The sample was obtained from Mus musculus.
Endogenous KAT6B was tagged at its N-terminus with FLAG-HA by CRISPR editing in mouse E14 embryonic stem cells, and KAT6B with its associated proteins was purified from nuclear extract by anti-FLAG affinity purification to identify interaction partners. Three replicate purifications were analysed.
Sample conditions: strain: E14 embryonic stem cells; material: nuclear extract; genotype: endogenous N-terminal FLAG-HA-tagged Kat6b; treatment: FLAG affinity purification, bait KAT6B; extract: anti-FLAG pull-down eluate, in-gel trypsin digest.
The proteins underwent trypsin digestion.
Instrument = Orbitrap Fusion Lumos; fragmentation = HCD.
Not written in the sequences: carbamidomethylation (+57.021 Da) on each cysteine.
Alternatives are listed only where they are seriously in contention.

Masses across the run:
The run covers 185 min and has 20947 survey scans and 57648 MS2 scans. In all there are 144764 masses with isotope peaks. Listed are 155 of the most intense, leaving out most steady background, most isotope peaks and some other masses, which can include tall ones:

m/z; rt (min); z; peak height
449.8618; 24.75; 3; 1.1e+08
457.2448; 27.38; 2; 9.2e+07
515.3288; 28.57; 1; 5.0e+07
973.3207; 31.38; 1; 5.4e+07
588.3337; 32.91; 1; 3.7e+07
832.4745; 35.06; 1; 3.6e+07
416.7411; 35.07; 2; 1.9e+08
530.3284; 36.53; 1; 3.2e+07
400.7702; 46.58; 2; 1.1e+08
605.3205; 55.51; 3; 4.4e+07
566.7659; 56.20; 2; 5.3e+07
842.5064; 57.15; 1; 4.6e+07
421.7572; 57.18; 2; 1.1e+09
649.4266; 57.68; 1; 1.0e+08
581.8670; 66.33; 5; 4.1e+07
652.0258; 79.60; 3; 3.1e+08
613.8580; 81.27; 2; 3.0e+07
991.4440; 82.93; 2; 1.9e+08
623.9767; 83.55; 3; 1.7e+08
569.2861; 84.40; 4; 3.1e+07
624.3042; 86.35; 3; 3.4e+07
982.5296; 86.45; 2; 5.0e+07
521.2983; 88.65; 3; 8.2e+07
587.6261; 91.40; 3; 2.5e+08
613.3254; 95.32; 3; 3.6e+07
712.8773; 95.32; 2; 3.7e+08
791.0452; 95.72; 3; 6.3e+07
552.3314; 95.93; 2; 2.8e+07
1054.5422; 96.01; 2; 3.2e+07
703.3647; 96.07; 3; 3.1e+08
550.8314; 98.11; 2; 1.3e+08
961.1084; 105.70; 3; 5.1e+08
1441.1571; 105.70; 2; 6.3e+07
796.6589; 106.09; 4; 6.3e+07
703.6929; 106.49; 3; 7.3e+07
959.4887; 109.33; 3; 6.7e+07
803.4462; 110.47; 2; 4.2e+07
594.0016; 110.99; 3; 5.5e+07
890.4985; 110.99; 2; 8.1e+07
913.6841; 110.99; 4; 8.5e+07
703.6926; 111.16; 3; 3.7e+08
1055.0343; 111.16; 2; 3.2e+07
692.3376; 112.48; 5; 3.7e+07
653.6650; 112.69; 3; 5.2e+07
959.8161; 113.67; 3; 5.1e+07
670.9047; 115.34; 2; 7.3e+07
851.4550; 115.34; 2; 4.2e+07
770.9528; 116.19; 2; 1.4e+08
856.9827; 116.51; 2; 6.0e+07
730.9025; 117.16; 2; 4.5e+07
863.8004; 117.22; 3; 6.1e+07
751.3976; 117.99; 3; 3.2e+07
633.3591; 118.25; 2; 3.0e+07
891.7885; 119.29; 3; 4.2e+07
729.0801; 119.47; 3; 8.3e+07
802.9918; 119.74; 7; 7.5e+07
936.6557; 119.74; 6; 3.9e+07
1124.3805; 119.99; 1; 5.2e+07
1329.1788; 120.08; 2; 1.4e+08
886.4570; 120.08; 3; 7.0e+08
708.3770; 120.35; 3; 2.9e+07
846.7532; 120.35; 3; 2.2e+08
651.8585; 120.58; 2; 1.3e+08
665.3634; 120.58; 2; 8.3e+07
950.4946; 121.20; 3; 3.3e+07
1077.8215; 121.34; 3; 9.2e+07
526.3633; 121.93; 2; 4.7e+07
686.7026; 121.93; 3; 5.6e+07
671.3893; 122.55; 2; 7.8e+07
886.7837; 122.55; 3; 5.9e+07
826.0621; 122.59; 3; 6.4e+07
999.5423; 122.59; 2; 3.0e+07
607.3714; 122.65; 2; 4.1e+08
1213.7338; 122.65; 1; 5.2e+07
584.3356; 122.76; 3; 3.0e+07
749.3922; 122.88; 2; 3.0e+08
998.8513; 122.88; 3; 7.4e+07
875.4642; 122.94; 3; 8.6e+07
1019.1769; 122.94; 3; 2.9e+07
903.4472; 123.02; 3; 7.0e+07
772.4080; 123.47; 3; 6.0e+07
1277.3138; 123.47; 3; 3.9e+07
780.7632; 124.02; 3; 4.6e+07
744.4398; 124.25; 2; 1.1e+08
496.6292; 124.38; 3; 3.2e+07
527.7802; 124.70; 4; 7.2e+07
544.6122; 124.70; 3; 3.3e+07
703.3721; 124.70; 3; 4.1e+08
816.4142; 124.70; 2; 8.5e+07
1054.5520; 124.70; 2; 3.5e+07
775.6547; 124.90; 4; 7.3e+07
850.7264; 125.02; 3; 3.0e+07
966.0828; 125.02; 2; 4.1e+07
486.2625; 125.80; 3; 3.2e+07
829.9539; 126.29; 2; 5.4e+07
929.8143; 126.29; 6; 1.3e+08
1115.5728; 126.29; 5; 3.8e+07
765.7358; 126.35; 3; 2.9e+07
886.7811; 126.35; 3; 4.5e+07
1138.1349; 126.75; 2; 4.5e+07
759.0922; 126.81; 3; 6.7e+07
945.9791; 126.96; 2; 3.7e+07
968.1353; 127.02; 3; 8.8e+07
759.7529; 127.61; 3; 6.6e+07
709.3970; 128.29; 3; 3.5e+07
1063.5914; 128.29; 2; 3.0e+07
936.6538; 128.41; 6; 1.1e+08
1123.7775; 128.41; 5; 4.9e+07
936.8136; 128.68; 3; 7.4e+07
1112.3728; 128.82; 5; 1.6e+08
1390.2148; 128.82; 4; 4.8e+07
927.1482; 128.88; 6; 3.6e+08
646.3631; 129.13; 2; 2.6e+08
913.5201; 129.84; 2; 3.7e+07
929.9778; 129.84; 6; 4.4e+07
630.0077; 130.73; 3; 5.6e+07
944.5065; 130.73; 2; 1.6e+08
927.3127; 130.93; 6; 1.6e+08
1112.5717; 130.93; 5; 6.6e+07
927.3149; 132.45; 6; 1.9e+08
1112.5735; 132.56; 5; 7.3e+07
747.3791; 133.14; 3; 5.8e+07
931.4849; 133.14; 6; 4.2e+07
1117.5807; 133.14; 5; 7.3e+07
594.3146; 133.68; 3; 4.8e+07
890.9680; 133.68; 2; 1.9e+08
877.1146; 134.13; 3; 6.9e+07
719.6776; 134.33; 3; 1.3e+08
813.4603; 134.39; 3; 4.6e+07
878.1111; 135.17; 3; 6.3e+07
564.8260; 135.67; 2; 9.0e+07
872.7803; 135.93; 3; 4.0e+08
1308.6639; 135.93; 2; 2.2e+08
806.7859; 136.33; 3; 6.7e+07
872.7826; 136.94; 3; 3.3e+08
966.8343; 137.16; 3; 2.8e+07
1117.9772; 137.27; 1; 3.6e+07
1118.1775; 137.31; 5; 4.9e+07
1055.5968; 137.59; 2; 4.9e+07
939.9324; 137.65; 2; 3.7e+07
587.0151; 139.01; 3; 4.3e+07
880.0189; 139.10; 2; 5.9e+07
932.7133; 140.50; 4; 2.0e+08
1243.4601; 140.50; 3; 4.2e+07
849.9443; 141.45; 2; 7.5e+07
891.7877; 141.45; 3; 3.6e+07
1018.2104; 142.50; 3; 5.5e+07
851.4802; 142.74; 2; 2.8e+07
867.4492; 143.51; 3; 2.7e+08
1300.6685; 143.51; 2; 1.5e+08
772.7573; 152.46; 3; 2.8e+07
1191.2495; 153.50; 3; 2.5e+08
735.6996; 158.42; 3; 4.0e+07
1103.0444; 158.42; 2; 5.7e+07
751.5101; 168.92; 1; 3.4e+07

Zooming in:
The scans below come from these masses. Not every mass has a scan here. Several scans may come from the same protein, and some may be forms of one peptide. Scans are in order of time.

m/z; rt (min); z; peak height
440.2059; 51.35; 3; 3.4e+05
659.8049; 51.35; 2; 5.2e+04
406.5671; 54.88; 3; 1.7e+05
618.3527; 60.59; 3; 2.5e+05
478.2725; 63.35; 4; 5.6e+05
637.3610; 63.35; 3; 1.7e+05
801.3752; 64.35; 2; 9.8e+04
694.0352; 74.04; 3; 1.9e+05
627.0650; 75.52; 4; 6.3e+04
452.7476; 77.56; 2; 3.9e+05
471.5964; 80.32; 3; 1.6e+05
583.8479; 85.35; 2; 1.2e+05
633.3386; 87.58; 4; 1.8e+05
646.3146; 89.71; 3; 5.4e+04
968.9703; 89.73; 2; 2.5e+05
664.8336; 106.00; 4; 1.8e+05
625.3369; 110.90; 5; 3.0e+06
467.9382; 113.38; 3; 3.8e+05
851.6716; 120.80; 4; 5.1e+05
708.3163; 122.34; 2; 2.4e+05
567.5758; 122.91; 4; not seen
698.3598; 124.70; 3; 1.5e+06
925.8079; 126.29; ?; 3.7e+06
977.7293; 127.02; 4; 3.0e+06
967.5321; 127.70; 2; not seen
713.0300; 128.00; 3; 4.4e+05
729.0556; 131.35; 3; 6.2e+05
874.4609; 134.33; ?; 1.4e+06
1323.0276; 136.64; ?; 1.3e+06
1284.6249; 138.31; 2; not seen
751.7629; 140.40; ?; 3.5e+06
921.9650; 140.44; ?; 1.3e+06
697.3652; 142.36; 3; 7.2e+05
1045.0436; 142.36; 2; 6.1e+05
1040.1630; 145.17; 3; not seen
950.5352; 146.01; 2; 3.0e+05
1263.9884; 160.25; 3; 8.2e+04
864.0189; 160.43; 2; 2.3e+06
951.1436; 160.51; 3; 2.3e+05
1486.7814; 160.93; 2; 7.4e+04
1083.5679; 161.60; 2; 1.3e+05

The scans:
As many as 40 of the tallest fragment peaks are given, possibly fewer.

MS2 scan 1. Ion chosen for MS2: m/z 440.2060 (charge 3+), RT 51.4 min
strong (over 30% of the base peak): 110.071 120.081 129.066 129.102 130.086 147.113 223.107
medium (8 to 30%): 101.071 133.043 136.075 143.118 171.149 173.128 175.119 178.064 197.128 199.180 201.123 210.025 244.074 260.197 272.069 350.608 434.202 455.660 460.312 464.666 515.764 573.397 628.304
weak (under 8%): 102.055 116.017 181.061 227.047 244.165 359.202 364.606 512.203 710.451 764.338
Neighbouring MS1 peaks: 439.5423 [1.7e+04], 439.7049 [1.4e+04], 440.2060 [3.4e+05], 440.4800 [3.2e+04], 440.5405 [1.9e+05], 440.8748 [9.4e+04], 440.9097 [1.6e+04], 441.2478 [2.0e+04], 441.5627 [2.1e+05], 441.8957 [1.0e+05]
Proposed peptides:
  QCCCHLSLLK [0.99]
Protein: Transcription termination factor 2 (Ttf2, Q5NC05)
Labelled peaks: 147.113 (y1); 260.197 (y2); 460.312 (y4); 573.397 (y5); 710.451 (y6); 515.764 (y8++); 129.102 (y1-H2O); 130.086 (y1-NH3); 272.069 (b2-NH3); 364.606 (b5-H2O++); 464.666 (b7-H2O++); 101.071 (a1); 434.202 (prec-H2O+++); 110.071 (H immonium); 133.043 (C(cam) immonium)

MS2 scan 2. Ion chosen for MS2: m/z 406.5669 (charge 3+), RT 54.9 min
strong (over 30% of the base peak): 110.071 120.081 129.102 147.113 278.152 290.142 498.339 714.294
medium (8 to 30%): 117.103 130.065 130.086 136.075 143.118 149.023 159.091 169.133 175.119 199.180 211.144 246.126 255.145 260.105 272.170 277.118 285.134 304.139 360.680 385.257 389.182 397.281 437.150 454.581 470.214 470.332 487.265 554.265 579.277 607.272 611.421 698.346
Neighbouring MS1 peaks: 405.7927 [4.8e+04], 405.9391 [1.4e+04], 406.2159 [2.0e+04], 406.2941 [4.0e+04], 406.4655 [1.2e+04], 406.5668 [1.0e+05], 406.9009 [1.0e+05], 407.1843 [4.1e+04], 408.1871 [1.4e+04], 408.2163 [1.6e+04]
Proposed peptides:
  HFQGHLLLPR [0.99]
Protein: MAX gene-associated protein (Mga, A2AWL7)
Labelled peaks: 175.119 (y1); 272.170 (y2); 385.257 (y3); 498.339 (y4); 611.421 (y5); 285.134 (b2); 470.214 (b4); 607.272 (b5); 304.139 (b5++); 360.680 (b6++); 255.145 (y2-NH3); 579.277 (a5); 110.071 (H immonium); 120.081 (F immonium)

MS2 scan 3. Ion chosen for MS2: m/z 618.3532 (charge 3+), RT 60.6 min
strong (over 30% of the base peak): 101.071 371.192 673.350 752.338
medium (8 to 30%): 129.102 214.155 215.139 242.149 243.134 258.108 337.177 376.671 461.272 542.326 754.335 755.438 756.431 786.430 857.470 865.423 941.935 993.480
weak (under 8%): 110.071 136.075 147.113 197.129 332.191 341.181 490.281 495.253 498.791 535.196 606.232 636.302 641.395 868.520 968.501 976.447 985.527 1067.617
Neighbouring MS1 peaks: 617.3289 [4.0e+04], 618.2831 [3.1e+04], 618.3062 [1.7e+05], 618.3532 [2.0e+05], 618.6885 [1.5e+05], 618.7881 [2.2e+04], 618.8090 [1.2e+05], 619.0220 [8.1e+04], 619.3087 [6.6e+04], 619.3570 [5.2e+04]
Proposed peptides:
  KGTLAAVNIQALPDKGEK [0.99]
Protein: Transcription termination factor 2 (Ttf2, Q5NC05)
Labelled peaks: 147.113 (y1); 461.272 (y4); 673.350 (y6); 337.177 (y6++); 786.430 (y7); 857.470 (y8); 985.527 (y9); 542.326 (b6); 641.395 (b7); 755.438 (b8); 868.520 (b9); 498.791 (b10++); 1067.617 (b11); 129.102 (y1-H2O); 968.501 (y9-NH3); 490.281 (b10-NH3++); 242.149 (internal AAV); 341.181 (internal PDK); 101.071 (Q immonium)
Likely co-fragmented peptide: IEQIPCYNAK (2+), giving 243.134 (b2); 332.191 (y3); 371.192 (b3); 495.253 (y4); 752.338 (y6); 865.423 (y7); 993.480 (y8)

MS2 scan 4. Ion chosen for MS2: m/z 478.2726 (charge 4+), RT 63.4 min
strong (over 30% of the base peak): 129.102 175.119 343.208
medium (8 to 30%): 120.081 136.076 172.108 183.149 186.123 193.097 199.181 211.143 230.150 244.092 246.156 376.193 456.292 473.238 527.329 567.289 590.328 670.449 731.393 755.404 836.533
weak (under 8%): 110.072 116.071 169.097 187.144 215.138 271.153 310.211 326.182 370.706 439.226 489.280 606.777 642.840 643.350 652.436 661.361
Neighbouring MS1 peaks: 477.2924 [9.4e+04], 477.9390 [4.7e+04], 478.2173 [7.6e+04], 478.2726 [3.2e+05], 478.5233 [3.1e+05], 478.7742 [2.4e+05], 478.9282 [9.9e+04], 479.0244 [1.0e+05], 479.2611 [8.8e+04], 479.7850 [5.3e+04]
Proposed peptides:
  TKDQLDSTGKPLVALPAR [0.99]
Protein: Transcription termination factor 2 (Ttf2, Q5NC05)
Labelled peaks: 175.119 (y1); 246.156 (y2); 343.208 (y3); 172.108 (y3++); 456.292 (y4); 527.329 (y5); 836.533 (y8); 230.150 (b2); 473.238 (b4); 642.840 (b12++); 326.182 (y3-NH3); 169.097 (internal PA); 183.149 (internal PL-CO); 186.123 (internal GK); 211.143 (internal PL); 244.092 (internal DQ); 310.211 (internal PLV)

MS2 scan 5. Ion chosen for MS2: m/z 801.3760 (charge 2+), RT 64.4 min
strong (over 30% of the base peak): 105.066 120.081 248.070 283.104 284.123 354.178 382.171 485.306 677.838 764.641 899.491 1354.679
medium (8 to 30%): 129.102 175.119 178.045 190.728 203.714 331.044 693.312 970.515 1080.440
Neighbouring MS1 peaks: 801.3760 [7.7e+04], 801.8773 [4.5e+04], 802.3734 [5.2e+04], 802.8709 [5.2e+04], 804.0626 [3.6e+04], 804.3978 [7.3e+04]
Proposed peptides:
  SCPGETAVAEDPAGLK [0.90]
Protein: Transcription termination factor 2 (Ttf2, Q5NC05)
Labelled peaks: 485.306 (y5); 899.491 (y9); 970.515 (y10); 1354.679 (y14); 677.838 (y14++); 248.070 (b2); 129.102 (y1-H2O); 284.123 (internal PGE)

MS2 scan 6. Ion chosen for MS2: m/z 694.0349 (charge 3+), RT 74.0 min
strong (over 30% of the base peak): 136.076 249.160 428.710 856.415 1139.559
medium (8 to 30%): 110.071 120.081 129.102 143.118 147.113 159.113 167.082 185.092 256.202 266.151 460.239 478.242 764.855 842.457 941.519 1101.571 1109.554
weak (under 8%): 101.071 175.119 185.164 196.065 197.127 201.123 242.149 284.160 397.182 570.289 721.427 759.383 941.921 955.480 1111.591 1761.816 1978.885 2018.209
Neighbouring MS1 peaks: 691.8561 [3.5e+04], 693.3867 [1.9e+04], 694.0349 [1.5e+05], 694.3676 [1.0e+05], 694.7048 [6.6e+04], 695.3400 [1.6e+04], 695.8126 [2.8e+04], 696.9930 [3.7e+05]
Proposed peptides:
  EKETQLLVPSVPGQNPESK [0.90]
Protein: Transcription termination factor 2 (Ttf2, Q5NC05)
Labelled peaks: 147.113 (y1); 460.239 (y4); 856.415 (y8); 428.710 (y8++); 955.480 (y9); 478.242 (y9++); 1139.559 (y11); 570.289 (y11++); 842.457 (b7); 941.519 (b8); 129.102 (y1-H2O); 185.092 (b3-H2O++); 197.127 (internal VP); 242.149 (internal QL); 266.151 (internal VPS-H2O); 284.160 (internal VPS); 397.182 (internal PGQN); 101.071 (Q immonium)

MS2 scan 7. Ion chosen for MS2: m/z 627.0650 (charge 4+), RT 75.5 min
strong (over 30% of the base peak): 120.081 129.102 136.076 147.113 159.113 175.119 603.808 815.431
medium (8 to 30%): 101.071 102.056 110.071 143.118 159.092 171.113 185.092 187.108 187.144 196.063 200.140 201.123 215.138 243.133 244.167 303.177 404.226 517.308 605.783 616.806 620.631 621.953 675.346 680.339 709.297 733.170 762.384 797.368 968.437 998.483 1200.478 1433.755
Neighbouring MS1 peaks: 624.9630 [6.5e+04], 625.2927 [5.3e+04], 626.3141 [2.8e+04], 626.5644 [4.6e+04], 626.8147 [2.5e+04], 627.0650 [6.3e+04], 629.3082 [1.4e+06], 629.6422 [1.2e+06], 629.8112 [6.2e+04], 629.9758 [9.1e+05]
Proposed peptides: unidentified

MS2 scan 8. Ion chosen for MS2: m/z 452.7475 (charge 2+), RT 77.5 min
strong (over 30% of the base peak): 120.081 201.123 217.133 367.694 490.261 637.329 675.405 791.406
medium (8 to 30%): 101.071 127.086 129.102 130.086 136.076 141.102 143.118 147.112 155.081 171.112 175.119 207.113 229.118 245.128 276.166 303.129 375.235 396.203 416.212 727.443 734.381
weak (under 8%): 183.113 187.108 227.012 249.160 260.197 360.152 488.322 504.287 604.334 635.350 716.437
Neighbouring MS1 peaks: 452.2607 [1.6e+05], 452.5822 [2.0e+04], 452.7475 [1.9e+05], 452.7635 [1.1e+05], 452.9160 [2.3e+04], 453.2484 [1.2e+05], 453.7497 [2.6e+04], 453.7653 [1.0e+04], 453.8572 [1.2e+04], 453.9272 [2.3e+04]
Proposed peptides:
  LGPFDVTR [0.99]
Protein: Replication factor C subunit 1 (Rfc1, P35601)
Labelled peaks: 175.119 (y1); 276.166 (y2); 375.235 (y3); 490.261 (y4); 637.329 (y5); 734.381 (y6); 367.694 (y6++); 791.406 (y7); 396.203 (y7++); 171.112 (b2); 143.118 (a2); 127.086 (internal GP-CO); 155.081 (internal GP); 183.113 (internal VT-H2O); 201.123 (internal VT); 217.133 (internal PF-CO); 245.128 (internal PF); 360.152 (internal PFD); 120.081 (F immonium)

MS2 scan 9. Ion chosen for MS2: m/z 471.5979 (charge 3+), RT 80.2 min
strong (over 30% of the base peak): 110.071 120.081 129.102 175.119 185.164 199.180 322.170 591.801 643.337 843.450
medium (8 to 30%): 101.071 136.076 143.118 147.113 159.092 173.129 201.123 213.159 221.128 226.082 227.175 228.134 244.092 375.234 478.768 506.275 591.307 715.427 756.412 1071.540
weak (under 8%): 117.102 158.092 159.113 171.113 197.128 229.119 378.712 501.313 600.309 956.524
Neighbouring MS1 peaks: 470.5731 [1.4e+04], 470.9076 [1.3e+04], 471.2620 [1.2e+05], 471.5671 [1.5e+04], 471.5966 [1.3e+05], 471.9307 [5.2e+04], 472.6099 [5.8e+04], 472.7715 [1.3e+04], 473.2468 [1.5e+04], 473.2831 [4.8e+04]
Proposed peptides:
  IVQDLSLHMSLR picked at isotope +1 [0.99]
Protein: Replication factor C subunit 1 (Rfc1, P35601)
Labelled peaks: 175.119 (y1); 375.234 (y3); 506.275 (y4); 643.337 (y5); 322.170 (y5++); 756.412 (y6); 378.712 (y6++); 843.450 (y7); 956.524 (y8); 478.768 (y8++); 600.309 (y10++); 213.159 (b2); 158.092 (y1-NH3); 591.307 (y10-H2O++); 591.801 (y10-NH3++); 185.164 (a2); 173.129 (internal LS-CO); 201.123 (internal LS); 228.134 (internal VQ); 229.119 (internal DL); 244.092 (internal QD); 101.071 (Q immonium); 110.071 (H immonium)

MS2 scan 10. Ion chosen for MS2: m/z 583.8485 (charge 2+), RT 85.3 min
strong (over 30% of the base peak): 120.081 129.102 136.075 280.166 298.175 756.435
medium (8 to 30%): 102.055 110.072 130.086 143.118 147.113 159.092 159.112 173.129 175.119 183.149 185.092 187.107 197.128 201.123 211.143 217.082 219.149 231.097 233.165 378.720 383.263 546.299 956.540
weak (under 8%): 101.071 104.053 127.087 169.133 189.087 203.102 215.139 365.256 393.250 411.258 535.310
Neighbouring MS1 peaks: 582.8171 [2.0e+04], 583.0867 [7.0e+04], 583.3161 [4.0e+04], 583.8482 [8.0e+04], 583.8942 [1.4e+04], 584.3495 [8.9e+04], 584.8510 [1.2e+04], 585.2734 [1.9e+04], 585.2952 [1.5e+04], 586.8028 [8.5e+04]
Proposed peptides:
  LPSIPLGTVNR [0.99]
Protein: MORC family CW-type zinc finger protein 1 (Morc1, Q9WVL5)
Labelled peaks: 175.119 (y1); 546.299 (y5); 756.435 (y7); 378.720 (y7++); 956.540 (y9); 211.143 (b2); 298.175 (b3); 411.258 (b4); 280.166 (b3-H2O); 393.250 (b4-H2O); 183.149 (a2); 383.263 (a4)

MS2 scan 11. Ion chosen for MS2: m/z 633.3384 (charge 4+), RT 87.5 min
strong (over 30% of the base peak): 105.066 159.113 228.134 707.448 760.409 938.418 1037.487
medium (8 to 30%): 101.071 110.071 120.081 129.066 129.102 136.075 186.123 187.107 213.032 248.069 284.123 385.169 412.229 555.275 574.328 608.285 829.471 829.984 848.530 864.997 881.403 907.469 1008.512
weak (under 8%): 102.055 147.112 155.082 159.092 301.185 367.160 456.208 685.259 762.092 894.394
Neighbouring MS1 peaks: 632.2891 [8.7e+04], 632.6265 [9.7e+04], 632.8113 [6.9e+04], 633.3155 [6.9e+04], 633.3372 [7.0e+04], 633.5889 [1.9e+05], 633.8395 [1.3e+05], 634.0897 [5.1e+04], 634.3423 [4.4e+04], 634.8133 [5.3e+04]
Proposed peptides:
  SCPGETAVAEDPAGLKVPLLLHQK [0.90]
Protein: Transcription termination factor 2 (Ttf2, Q5NC05)
Labelled peaks: 147.112 (y1); 412.229 (y3); 848.530 (y7); 707.448 (y13++); 864.997 (y16++); 248.069 (b2); 129.102 (y1-H2O); 685.259 (b7-H2O); 284.123 (internal PGE); 385.169 (internal PGET); 456.208 (internal PGETA); 555.275 (internal PGETAV); 101.071 (Q immonium); 102.055 (E immonium); 110.071 (H immonium)

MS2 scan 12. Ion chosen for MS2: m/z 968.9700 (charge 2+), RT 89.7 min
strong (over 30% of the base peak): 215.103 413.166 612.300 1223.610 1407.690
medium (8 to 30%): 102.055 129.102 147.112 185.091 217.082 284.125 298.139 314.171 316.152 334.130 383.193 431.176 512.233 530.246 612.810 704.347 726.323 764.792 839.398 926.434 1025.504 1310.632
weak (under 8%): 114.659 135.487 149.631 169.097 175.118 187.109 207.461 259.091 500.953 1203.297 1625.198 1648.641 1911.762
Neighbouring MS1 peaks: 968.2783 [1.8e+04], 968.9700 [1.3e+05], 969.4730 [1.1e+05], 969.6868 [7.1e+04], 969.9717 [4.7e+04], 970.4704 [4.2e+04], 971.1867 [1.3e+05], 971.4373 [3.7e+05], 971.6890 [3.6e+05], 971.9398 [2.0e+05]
Proposed peptides:
  VDVSEPSPTVSLNGTCFK [0.99]
Protein: Transcription termination factor 2 (Ttf2, Q5NC05)
Labelled peaks: 147.112 (y1); 726.323 (y6); 839.398 (y7); 926.434 (y8); 1025.504 (y9); 1223.610 (y11); 612.300 (y11++); 1310.632 (y12); 1407.690 (y13); 704.347 (y13++); 215.103 (b2); 314.171 (b3); 530.246 (b5); 129.102 (y1-H2O); 383.193 (b4-H2O); 512.233 (b5-H2O); 187.109 (a2); 185.091 (internal PS); 217.082 (internal SE); 431.176 (internal DVSE); 102.055 (E immonium)

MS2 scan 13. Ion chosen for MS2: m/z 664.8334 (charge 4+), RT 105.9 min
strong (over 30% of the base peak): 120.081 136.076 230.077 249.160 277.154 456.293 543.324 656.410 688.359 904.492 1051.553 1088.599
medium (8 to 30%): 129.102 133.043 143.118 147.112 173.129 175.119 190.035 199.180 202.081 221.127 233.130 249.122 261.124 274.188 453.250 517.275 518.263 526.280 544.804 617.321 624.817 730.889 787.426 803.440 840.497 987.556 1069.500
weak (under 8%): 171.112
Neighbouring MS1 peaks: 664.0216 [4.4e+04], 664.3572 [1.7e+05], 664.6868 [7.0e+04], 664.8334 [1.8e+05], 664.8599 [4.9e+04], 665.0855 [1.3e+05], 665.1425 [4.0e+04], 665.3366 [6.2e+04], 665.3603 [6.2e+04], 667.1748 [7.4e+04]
Proposed peptides:
  NDSSVFTSSGTLIVCPASLIHHWK [0.90]
Protein: Transcription termination factor 2 (Ttf2, Q5NC05)
Labelled peaks: 147.112 (y1); 1088.599 (y9); 544.804 (y9++); 624.817 (y10++); 730.889 (y12++); 787.426 (y13++); 230.077 (b2); 129.102 (y1-H2O); 202.081 (a2); 120.081 (F immonium); 133.043 (C(cam) immonium)

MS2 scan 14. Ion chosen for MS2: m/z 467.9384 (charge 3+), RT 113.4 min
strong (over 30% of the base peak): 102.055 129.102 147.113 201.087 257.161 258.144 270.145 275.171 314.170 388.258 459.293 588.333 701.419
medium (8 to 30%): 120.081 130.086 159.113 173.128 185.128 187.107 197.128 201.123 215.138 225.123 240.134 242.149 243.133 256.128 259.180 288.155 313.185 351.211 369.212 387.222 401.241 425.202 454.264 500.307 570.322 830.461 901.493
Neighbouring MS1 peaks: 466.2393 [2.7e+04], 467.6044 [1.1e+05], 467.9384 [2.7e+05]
Proposed peptides:
  VSSLLAELEAIQK picked at isotope +1 [0.99]
Protein: Transcription termination factor 2 (Ttf2, Q5NC05)
Labelled peaks: 147.113 (y1); 275.171 (y2); 388.258 (y3); 459.293 (y4); 588.333 (y5); 701.419 (y6); 351.211 (y6++); 830.461 (y7); 901.493 (y8); 187.107 (b2); 387.222 (b4); 500.307 (b5); 129.102 (y1-H2O); 130.086 (y1-NH3); 257.161 (y2-H2O); 258.144 (y2-NH3); 570.322 (y5-H2O); 256.128 (b3-H2O); 369.212 (b4-H2O); 159.113 (a2); 173.128 (internal SL-CO); 185.128 (internal LA); 201.087 (internal AE); 201.123 (internal SL); 215.138 (internal EL-CO); 225.123 (internal EL-H2O); 242.149 (internal IQ); 243.133 (internal EL); 270.145 (internal SSL-H2O); 288.155 (internal SSL); 313.185 (internal AIQ); 314.170 (internal LAE); 401.241 (internal SSLL); 102.055 (E immonium)

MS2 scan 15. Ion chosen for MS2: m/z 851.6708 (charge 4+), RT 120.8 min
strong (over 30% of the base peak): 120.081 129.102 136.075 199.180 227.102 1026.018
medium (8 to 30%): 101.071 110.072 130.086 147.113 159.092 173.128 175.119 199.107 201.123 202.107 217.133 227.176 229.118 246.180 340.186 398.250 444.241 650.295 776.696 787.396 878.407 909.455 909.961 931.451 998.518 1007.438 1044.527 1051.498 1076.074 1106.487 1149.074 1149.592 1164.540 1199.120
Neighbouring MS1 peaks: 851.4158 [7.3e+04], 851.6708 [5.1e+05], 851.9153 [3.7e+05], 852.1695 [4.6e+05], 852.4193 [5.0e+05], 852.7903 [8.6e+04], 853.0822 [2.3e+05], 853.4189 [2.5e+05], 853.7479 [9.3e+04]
Proposed peptides:
  TTQLIEMLHADM(ox)SVPFPEGFVIANDVDNKR [0.30]
  TTQLIEM(ox)LHADMSVPFPEGFVIANDVDNKR [0.30]
Protein: RNA cytosine C(5)-methyltransferase NSUN2 (Nsun2, Q1HFZ0), if the peptide is right
Labelled peaks, assuming the first: 175.119 (y1); 931.451 (y8); 1044.527 (y9); 787.396 (y14++); 909.455 (y16++); 444.241 (b4); 101.071 (Q immonium); 110.072 (H immonium); 120.081 (F immonium); 909.961 (y16++ M+1)

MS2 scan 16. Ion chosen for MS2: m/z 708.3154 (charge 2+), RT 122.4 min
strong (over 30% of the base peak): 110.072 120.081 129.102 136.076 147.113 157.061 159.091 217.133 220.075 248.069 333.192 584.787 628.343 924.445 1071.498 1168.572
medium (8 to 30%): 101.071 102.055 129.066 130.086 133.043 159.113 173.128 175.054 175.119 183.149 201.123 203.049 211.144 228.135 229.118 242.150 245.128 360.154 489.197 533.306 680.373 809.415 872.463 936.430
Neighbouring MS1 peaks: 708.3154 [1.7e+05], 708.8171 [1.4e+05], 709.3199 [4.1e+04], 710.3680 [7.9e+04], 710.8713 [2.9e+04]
Proposed peptides:
  CSPFDEFSLWK [0.99]
Protein: Transcription termination factor 2 (Ttf2, Q5NC05)
Labelled peaks: 147.113 (y1); 333.192 (y2); 533.306 (y4); 680.373 (y5); 809.415 (y6); 924.445 (y7); 1071.498 (y8); 1168.572 (y9); 584.787 (y9++); 248.069 (b2); 129.102 (y1-H2O); 130.086 (y1-NH3); 133.043 (a1); 220.075 (a2); 173.128 (internal SL-CO); 201.123 (internal SL); 217.133 (internal PF-CO); 245.128 (internal PF); 360.154 (internal PFD); 489.197 (internal PFDE); 102.055 (E immonium); 120.081 (F immonium); 159.091 (W immonium)

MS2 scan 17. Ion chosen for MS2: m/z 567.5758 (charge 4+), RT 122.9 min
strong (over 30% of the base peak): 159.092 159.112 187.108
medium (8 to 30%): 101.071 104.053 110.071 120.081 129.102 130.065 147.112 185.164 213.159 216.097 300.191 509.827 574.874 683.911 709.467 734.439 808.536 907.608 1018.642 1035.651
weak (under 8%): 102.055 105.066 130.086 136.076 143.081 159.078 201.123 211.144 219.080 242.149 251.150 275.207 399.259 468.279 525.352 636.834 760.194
Proposed peptides:
  SVIVSQWTSMLQVVALHLKK [0.99]
Protein: Transcription termination factor 2 (Ttf2, Q5NC05)
Labelled peaks: 147.112 (y1); 275.207 (y2); 525.352 (y4); 709.467 (y6); 808.536 (y7); 907.608 (y8); 1035.651 (y9); 574.874 (y10++); 683.911 (y12++); 734.439 (y13++); 187.108 (b2); 300.191 (b3); 399.259 (b4); 129.102 (y1-H2O); 130.086 (y1-NH3); 1018.642 (y9-NH3); 509.827 (y9-NH3++); 468.279 (b5-H2O); 159.112 (a2); 185.164 (internal VI-CO); 213.159 (internal VI); 216.097 (internal SQ); 219.080 (internal SM); 242.149 (internal LQ); 251.150 (internal LH); 101.071 (Q immonium); 104.053 (M immonium); 110.071 (H immonium); 159.092 (W immonium)

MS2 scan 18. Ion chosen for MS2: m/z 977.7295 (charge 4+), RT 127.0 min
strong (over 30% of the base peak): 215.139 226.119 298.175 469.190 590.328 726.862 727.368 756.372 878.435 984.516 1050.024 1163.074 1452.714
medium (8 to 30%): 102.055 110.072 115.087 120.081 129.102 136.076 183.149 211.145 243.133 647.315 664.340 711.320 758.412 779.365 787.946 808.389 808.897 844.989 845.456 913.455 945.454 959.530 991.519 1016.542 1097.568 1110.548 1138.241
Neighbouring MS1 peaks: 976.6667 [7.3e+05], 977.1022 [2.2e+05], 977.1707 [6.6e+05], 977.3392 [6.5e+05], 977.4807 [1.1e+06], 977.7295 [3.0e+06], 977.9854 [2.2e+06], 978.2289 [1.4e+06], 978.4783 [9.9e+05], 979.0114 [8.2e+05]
Proposed peptides:
  ELEDLEVDGQKVEVPQ(deam)PLSWYPEELAWHTNLSR [0.70]
  ELEDLEVDGQKVEVPQPLSWYPEELAWHTNLSR picked at isotope +1 [0.10]
  ELEDLEVDGQ(deam)KVEVPQPLSWYPEELAWHTNLSR [0.05]
Protein: RNA cytosine C(5)-methyltransferase NSUN2 (Nsun2, Q1HFZ0)
Labelled peaks, assuming the first: 590.328 (y5); 913.455 (y7); 984.516 (y8); 1097.568 (y9); 1452.714 (y12); 726.862 (y12++); 808.389 (y13++); 1050.024 (y17++); 1163.074 (y19++); 243.133 (b2); 469.190 (b4-H2O); 711.320 (b6-H2O); 945.454 (b17-NH3++); 102.055 (a1); 215.139 (a2); 183.149 (internal PL-CO); 211.145 (internal PL); 298.175 (internal PLS); 647.315 (internal PLSWY); 110.072 (H immonium); 136.076 (Y immonium); 727.368 (y12++ M+1); 808.897 (y13++ M+1)

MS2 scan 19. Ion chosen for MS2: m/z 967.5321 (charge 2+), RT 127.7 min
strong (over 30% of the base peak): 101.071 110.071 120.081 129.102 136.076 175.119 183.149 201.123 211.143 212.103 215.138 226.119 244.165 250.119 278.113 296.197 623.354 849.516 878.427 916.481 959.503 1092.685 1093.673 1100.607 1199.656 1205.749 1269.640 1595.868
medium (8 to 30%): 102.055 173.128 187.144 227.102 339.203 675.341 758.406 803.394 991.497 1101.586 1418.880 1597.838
Proposed peptides:
  LPQPEAVVALLQGVQTDR [0.90]
Protein: Protein scribble homolog (Scrib, Q80U72)
Labelled peaks: 175.119 (y1); 675.341 (y6); 803.394 (y7); 916.481 (y8); 1100.607 (y10); 1199.656 (y11); 1595.868 (y15); 211.143 (b2); 339.203 (b3); 183.149 (a2); 101.071 (Q immonium); 102.055 (E immonium)

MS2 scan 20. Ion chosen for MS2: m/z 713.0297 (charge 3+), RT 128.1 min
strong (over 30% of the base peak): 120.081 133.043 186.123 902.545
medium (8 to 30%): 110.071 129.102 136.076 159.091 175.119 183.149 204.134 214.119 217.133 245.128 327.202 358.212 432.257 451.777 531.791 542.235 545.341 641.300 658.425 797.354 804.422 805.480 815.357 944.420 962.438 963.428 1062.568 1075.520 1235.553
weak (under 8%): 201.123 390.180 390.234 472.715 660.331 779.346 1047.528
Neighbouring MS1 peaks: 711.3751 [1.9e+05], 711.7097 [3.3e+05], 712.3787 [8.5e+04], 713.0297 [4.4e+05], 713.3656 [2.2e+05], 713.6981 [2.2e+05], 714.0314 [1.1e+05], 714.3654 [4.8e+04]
Proposed peptides:
  HFQEVSSFLCPFLLSVAR [0.90]
Protein: Large ribosomal subunit protein uL30-like 1 (Rpl7l1, Q9D8M4)
Labelled peaks: 175.119 (y1); 432.257 (y4); 545.341 (y5); 658.425 (y6); 902.545 (y8); 451.777 (y8++); 1062.568 (y9); 531.791 (y9++); 542.235 (b4); 641.300 (b5); 962.438 (b8); 1075.520 (b9); 1235.553 (b10); 797.354 (b7-H2O); 944.420 (b8-H2O); 472.715 (b8-H2O++); 1047.528 (a9); 201.123 (internal LS); 217.133 (internal PF-CO); 245.128 (internal PF); 358.212 (internal PFL); 110.071 (H immonium); 120.081 (F immonium); 133.043 (C(cam) immonium)

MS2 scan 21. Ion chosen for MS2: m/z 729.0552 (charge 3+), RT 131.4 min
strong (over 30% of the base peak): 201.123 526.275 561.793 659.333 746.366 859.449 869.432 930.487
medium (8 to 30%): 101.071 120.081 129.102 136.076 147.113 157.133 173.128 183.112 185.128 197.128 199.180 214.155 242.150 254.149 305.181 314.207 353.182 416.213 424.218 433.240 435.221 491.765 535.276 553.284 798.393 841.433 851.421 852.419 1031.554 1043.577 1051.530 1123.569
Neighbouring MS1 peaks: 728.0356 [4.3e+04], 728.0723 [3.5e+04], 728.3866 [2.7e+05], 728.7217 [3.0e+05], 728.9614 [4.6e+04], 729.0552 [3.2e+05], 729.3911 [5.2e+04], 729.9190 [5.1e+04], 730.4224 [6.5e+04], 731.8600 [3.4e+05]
Proposed peptides:
  QIQALEDALSALALSPEQGTK picked at isotope +2 [0.99]
Protein: Transcription termination factor 2 (Ttf2, Q5NC05)
Labelled peaks: 147.113 (y1); 305.181 (y3); 433.240 (y4); 659.333 (y6); 746.366 (y7); 859.449 (y8); 930.487 (y9); 1043.577 (y10); 242.150 (b2); 798.393 (b7); 869.432 (b8); 129.102 (y1-H2O); 416.213 (y4-NH3); 841.433 (y8-H2O); 353.182 (b3-NH3); 424.218 (b4-NH3); 851.421 (b8-H2O); 1051.530 (b10-H2O); 1123.569 (b11-NH3); 101.071 (a1); 214.155 (a2); 157.133 (internal AL-CO); 173.128 (internal LS-CO); 183.112 (internal LS-H2O); 185.128 (internal AL); 201.123 (internal LS); 852.419 (b8-H2O M+1)

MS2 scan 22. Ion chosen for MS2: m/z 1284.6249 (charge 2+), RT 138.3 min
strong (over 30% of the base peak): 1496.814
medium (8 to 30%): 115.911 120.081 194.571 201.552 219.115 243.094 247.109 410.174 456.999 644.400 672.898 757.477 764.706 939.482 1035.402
Proposed peptides:
  M(ox)VYSTCSLNPVEDEAVIAALLEK [0.60]
Protein: RNA cytosine C(5)-methyltransferase NSUN2 (Nsun2, Q1HFZ0), if the peptide is right
Labelled peaks: 644.400 (y6); 757.477 (y7); 1496.814 (y14); 247.109 (b2); 410.174 (b3); 219.115 (a2)

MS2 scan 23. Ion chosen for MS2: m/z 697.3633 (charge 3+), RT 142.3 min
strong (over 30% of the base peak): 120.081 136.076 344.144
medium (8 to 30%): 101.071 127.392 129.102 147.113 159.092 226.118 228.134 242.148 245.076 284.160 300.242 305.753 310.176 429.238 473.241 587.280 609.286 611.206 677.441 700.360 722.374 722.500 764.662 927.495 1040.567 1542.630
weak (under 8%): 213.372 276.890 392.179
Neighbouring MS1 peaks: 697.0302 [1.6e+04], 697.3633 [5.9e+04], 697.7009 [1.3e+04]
Proposed peptides:
  EDVISTLQYLNLINYYK picked at isotope +1 [0.90]
  EDVISTLQ(deam)YLNLINYYK [0.05]
Protein: Histone acetyltransferase KAT5 (Kat5, Q8CHK4)
Labelled peaks, assuming the first: 147.113 (y1); 310.176 (y2); 473.241 (y3); 587.280 (y4); 700.360 (y5); 927.495 (y7); 1040.567 (y8); 245.076 (b2); 344.144 (b3); 129.102 (y1-H2O); 228.134 (internal LN); 242.148 (internal LQ); 101.071 (Q immonium); 136.076 (Y immonium)

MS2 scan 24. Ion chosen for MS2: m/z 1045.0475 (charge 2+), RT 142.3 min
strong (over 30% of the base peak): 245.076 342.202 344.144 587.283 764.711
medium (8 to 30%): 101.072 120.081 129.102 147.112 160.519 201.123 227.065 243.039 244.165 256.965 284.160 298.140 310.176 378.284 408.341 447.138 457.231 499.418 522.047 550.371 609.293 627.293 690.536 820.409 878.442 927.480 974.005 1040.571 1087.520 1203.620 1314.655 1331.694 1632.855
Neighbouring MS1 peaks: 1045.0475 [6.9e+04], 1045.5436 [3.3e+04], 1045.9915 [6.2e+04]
Proposed peptides:
  EDVISTLQYLNLINYYK [0.99]
Protein: Histone acetyltransferase KAT5 (Kat5, Q8CHK4)
Labelled peaks: 147.112 (y1); 310.176 (y2); 587.283 (y4); 927.480 (y7); 1040.571 (y8); 1203.620 (y9); 1331.694 (y10); 1632.855 (y13); 245.076 (b2); 344.144 (b3); 457.231 (b4); 129.102 (y1-H2O); 1314.655 (y10-NH3); 227.065 (b2-H2O); 627.293 (b6-H2O); 201.123 (internal IS); 101.072 (Q immonium)

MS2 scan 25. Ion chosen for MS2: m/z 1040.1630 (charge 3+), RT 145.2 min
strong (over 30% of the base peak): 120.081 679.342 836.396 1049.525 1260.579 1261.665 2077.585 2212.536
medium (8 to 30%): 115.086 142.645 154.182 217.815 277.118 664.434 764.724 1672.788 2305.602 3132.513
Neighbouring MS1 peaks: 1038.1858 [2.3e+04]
Proposed peptides:
  FELLDDLPAACLSPCGPPNPTELFSEAR picked at isotope +2 [0.60]
Protein: Protein FAM83D (Fam83d, Q9D7I8), if the peptide is right
Labelled peaks: 1049.525 (y9); 679.342 (y12++); 836.396 (y15++); 277.118 (b2); 120.081 (F immonium)

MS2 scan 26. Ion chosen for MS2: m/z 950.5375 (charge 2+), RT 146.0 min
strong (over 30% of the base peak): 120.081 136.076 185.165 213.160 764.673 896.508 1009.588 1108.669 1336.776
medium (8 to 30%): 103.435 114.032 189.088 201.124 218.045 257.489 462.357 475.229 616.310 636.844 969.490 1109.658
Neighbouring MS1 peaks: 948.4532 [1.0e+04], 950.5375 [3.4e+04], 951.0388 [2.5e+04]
Proposed peptides:
  VLSTYDIVITTYSLLAK [0.90]
Protein: Transcription termination factor 2 (Ttf2, Q5NC05)
Labelled peaks: 896.508 (y8); 1009.588 (y9); 1108.669 (y10); 1336.776 (y12); 213.160 (b2); 201.124 (y2-NH3); 185.165 (a2); 189.088 (internal ST); 136.076 (Y immonium)

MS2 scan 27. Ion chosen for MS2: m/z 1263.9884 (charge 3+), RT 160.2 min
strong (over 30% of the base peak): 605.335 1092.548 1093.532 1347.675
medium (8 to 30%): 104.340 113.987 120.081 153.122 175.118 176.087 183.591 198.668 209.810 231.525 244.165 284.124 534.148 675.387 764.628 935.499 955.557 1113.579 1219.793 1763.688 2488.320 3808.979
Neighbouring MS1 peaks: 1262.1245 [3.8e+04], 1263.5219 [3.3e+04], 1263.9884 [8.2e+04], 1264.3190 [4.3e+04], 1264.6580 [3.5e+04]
Proposed peptides:
  YLGVQLPLAPATSFPLWNVTGTNPASPDAGFPFVSR picked at isotope +2 [0.55]
Protein: MAX gene-associated protein (Mga, A2AWL7), if the peptide is right
Labelled peaks: 175.118 (y1); 605.335 (y5); 1092.548 (y10); 1347.675 (y13); 955.557 (b9); 284.124 (internal PDA); 120.081 (F immonium)

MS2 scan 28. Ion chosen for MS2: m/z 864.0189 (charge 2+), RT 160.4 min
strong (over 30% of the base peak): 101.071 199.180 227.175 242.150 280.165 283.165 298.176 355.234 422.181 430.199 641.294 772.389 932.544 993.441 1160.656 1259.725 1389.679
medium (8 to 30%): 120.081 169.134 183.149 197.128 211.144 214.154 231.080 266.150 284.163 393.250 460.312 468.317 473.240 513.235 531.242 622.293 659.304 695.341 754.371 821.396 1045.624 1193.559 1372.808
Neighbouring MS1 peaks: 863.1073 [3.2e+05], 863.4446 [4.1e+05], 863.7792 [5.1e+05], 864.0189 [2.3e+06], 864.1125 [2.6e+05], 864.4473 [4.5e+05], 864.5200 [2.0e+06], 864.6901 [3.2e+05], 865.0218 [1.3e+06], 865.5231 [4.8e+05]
Proposed peptides:
  LLQLVDLPFLDSLLK [0.99]
Protein: DEP domain-containing protein 7 (Depdc7, Q91WS7)
Labelled peaks: 460.312 (y4); 932.544 (y8); 1045.624 (y9); 1160.656 (y10); 1259.725 (y11); 1372.808 (y12); 227.175 (b2); 355.234 (b3); 468.317 (b4); 199.180 (a2); 473.240 (internal DLPF); 101.071 (Q immonium); 120.081 (F immonium)

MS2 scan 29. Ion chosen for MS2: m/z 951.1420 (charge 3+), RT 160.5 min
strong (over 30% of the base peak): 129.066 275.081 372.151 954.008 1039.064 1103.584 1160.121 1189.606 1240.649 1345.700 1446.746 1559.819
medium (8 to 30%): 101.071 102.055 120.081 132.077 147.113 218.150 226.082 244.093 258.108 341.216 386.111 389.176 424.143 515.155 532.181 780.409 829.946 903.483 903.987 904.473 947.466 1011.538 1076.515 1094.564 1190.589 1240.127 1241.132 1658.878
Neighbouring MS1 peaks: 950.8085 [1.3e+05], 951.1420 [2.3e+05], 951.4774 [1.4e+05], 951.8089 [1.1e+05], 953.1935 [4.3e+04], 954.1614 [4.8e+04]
Proposed peptides:
  GAENCLEGLTFVITGVLESIERDEAK picked at isotope +1 [0.99]
Protein: Replication factor C subunit 1 (Rfc1, P35601)
Labelled peaks: 147.113 (y1); 218.150 (y2); 947.466 (y8); 1076.515 (y9); 1189.606 (y10); 1345.700 (y12); 1446.746 (y13); 1559.819 (y14); 780.409 (y14++); 1658.878 (y15); 829.946 (y15++); 903.483 (y16++); 954.008 (y17++); 1039.064 (y19++); 1103.584 (y20++); 1160.121 (y21++); 1240.127 (y22++); 129.066 (b2); 258.108 (b3); 372.151 (b4); 532.181 (b5); 1094.564 (y20-H2O++); 515.155 (b5-NH3); 101.071 (a2); 226.082 (internal EN-H2O); 244.093 (internal EN); 275.081 (internal NC); 102.055 (E immonium); 120.081 (F immonium); 903.987 (y16++ M+1)

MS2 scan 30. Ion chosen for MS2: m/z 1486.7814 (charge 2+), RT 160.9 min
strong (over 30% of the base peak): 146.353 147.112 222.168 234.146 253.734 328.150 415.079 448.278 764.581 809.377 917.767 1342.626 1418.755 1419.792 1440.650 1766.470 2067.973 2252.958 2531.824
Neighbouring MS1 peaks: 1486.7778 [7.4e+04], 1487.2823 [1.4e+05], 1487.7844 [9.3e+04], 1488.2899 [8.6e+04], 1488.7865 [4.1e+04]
Proposed peptides:
  SALDPTELESEGLVLSLEEQLSALTLSK [0.60]
Protein: Transcription termination factor 2 (Ttf2, Q5NC05), if the peptide is right
Labelled peaks: 147.112 (y1); 234.146 (y2); 448.278 (y4); 1418.755 (y13); 1342.626 (b13); 328.150 (internal PTE)

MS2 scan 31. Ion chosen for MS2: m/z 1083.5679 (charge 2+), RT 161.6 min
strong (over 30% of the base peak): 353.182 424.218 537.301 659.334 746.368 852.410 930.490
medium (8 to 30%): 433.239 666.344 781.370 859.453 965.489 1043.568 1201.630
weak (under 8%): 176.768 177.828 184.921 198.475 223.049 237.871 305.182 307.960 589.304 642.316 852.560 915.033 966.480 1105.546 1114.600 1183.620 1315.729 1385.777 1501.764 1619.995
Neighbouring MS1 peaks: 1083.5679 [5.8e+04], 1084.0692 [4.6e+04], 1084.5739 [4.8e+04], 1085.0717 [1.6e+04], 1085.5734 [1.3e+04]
Proposed peptides:
  (pyro)-QIQALEDALSALALSPEQGTK [0.99]
Protein: Transcription termination factor 2 (Ttf2, Q5NC05)
Labelled peaks: 305.182 (y3); 433.239 (y4); 659.334 (y6); 746.368 (y7); 859.453 (y8); 930.490 (y9); 1043.568 (y10); 1114.600 (y11); 1201.630 (y12); 1385.777 (y14); 353.182 (b3); 424.218 (b4); 537.301 (b5); 666.344 (b6); 781.370 (b7); 852.410 (b8); 965.489 (b9); 642.316 (y6-NH3); 1183.620 (y12-H2O); 1105.546 (b11-H2O)

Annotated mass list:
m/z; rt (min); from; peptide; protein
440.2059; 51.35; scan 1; QCCCHLSLLK; Ttf2
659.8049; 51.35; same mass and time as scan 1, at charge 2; QCCCHLSLLK; Ttf2
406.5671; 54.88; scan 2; HFQGHLLLPR; Mga
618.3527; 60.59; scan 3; KGTLAAVNIQALPDKGEK; Ttf2
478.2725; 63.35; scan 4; TKDQLDSTGKPLVALPAR; Ttf2
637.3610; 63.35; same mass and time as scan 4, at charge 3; TKDQLDSTGKPLVALPAR; Ttf2
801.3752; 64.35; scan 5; SCPGETAVAEDPAGLK; Ttf2
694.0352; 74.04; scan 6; EKETQLLVPSVPGQNPESK; Ttf2
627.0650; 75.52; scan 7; unknown; -
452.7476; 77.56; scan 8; LGPFDVTR; Rfc1
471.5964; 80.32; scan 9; IVQDLSLHMSLR picked at isotope +1; Rfc1
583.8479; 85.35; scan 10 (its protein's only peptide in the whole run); LPSIPLGTVNR; Morc1 (rests on one peptide)
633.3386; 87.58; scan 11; SCPGETAVAEDPAGLKVPLLLHQK; Ttf2
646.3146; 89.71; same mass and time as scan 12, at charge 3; VDVSEPSPTVSLNGTCFK; Ttf2
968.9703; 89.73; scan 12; VDVSEPSPTVSLNGTCFK; Ttf2
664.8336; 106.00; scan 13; NDSSVFTSSGTLIVCPASLIHHWK; Ttf2
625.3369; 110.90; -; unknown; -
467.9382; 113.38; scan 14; VSSLLAELEAIQK picked at isotope +1; Ttf2
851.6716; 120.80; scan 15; TTQLIEMLHADM(ox)SVPFPEGFVIANDVDNKR (only a guess); Nsun2, if the peptide is right
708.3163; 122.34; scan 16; CSPFDEFSLWK; Ttf2
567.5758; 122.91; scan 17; SVIVSQWTSMLQVVALHLKK; Ttf2
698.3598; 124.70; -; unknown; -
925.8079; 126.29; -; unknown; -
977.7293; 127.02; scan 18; ELEDLEVDGQKVEVPQ(deam)PLSWYPEELAWHTNLSR (modification uncertain); Nsun2
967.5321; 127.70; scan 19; LPQPEAVVALLQGVQTDR; Scrib
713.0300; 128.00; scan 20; HFQEVSSFLCPFLLSVAR; Rpl7l1
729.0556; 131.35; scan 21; QIQALEDALSALALSPEQGTK picked at isotope +2; Ttf2
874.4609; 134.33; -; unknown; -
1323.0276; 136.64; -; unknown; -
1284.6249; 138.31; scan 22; M(ox)VYSTCSLNPVEDEAVIAALLEK (uncertain); Nsun2, if the peptide is right
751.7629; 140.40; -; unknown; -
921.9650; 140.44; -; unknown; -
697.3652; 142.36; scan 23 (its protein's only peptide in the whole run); EDVISTLQYLNLINYYK picked at isotope +1; Kat5 (rests on one peptide)
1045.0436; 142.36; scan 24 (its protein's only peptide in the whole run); EDVISTLQYLNLINYYK; Kat5 (rests on one peptide)
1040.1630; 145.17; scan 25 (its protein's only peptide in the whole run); FELLDDLPAACLSPCGPPNPTELFSEAR picked at isotope +2 (uncertain); Fam83d, if the peptide is right (rests on one peptide)
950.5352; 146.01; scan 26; VLSTYDIVITTYSLLAK; Ttf2
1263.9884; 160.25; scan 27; YLGVQLPLAPATSFPLWNVTGTNPASPDAGFPFVSR picked at isotope +2 (uncertain); Mga, if the peptide is right
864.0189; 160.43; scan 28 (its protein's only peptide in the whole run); LLQLVDLPFLDSLLK; Depdc7 (rests on one peptide)
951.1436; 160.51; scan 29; GAENCLEGLTFVITGVLESIERDEAK picked at isotope +1; Rfc1
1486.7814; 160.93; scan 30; SALDPTELESEGLVLSLEEQLSALTLSK (uncertain); Ttf2, if the peptide is right
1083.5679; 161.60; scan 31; (pyro)-QIQALEDALSALALSPEQGTK; Ttf2

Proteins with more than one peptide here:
- Scans 1, 3, 4, 5, 6, 11, 12, 13, 14, 16, 17, 21, 26 and 31: 13 peptides of Transcription termination factor 2 (Ttf2, Q5NC05). These scans cover residues 249-267, 401-418, 422-442, 528-551, 610-633, 661-677, 761-771, 797-814, 901-910, 939-956, 969-981 and 988-1007 of its 1138 residues. Scan 30 may belong here too.
- Scans 8, 9 and 29: 3 peptides of Replication factor C subunit 1 (Rfc1, P35601). These scans cover residues 399-424, 830-837 and 959-970 of its 1131 residues.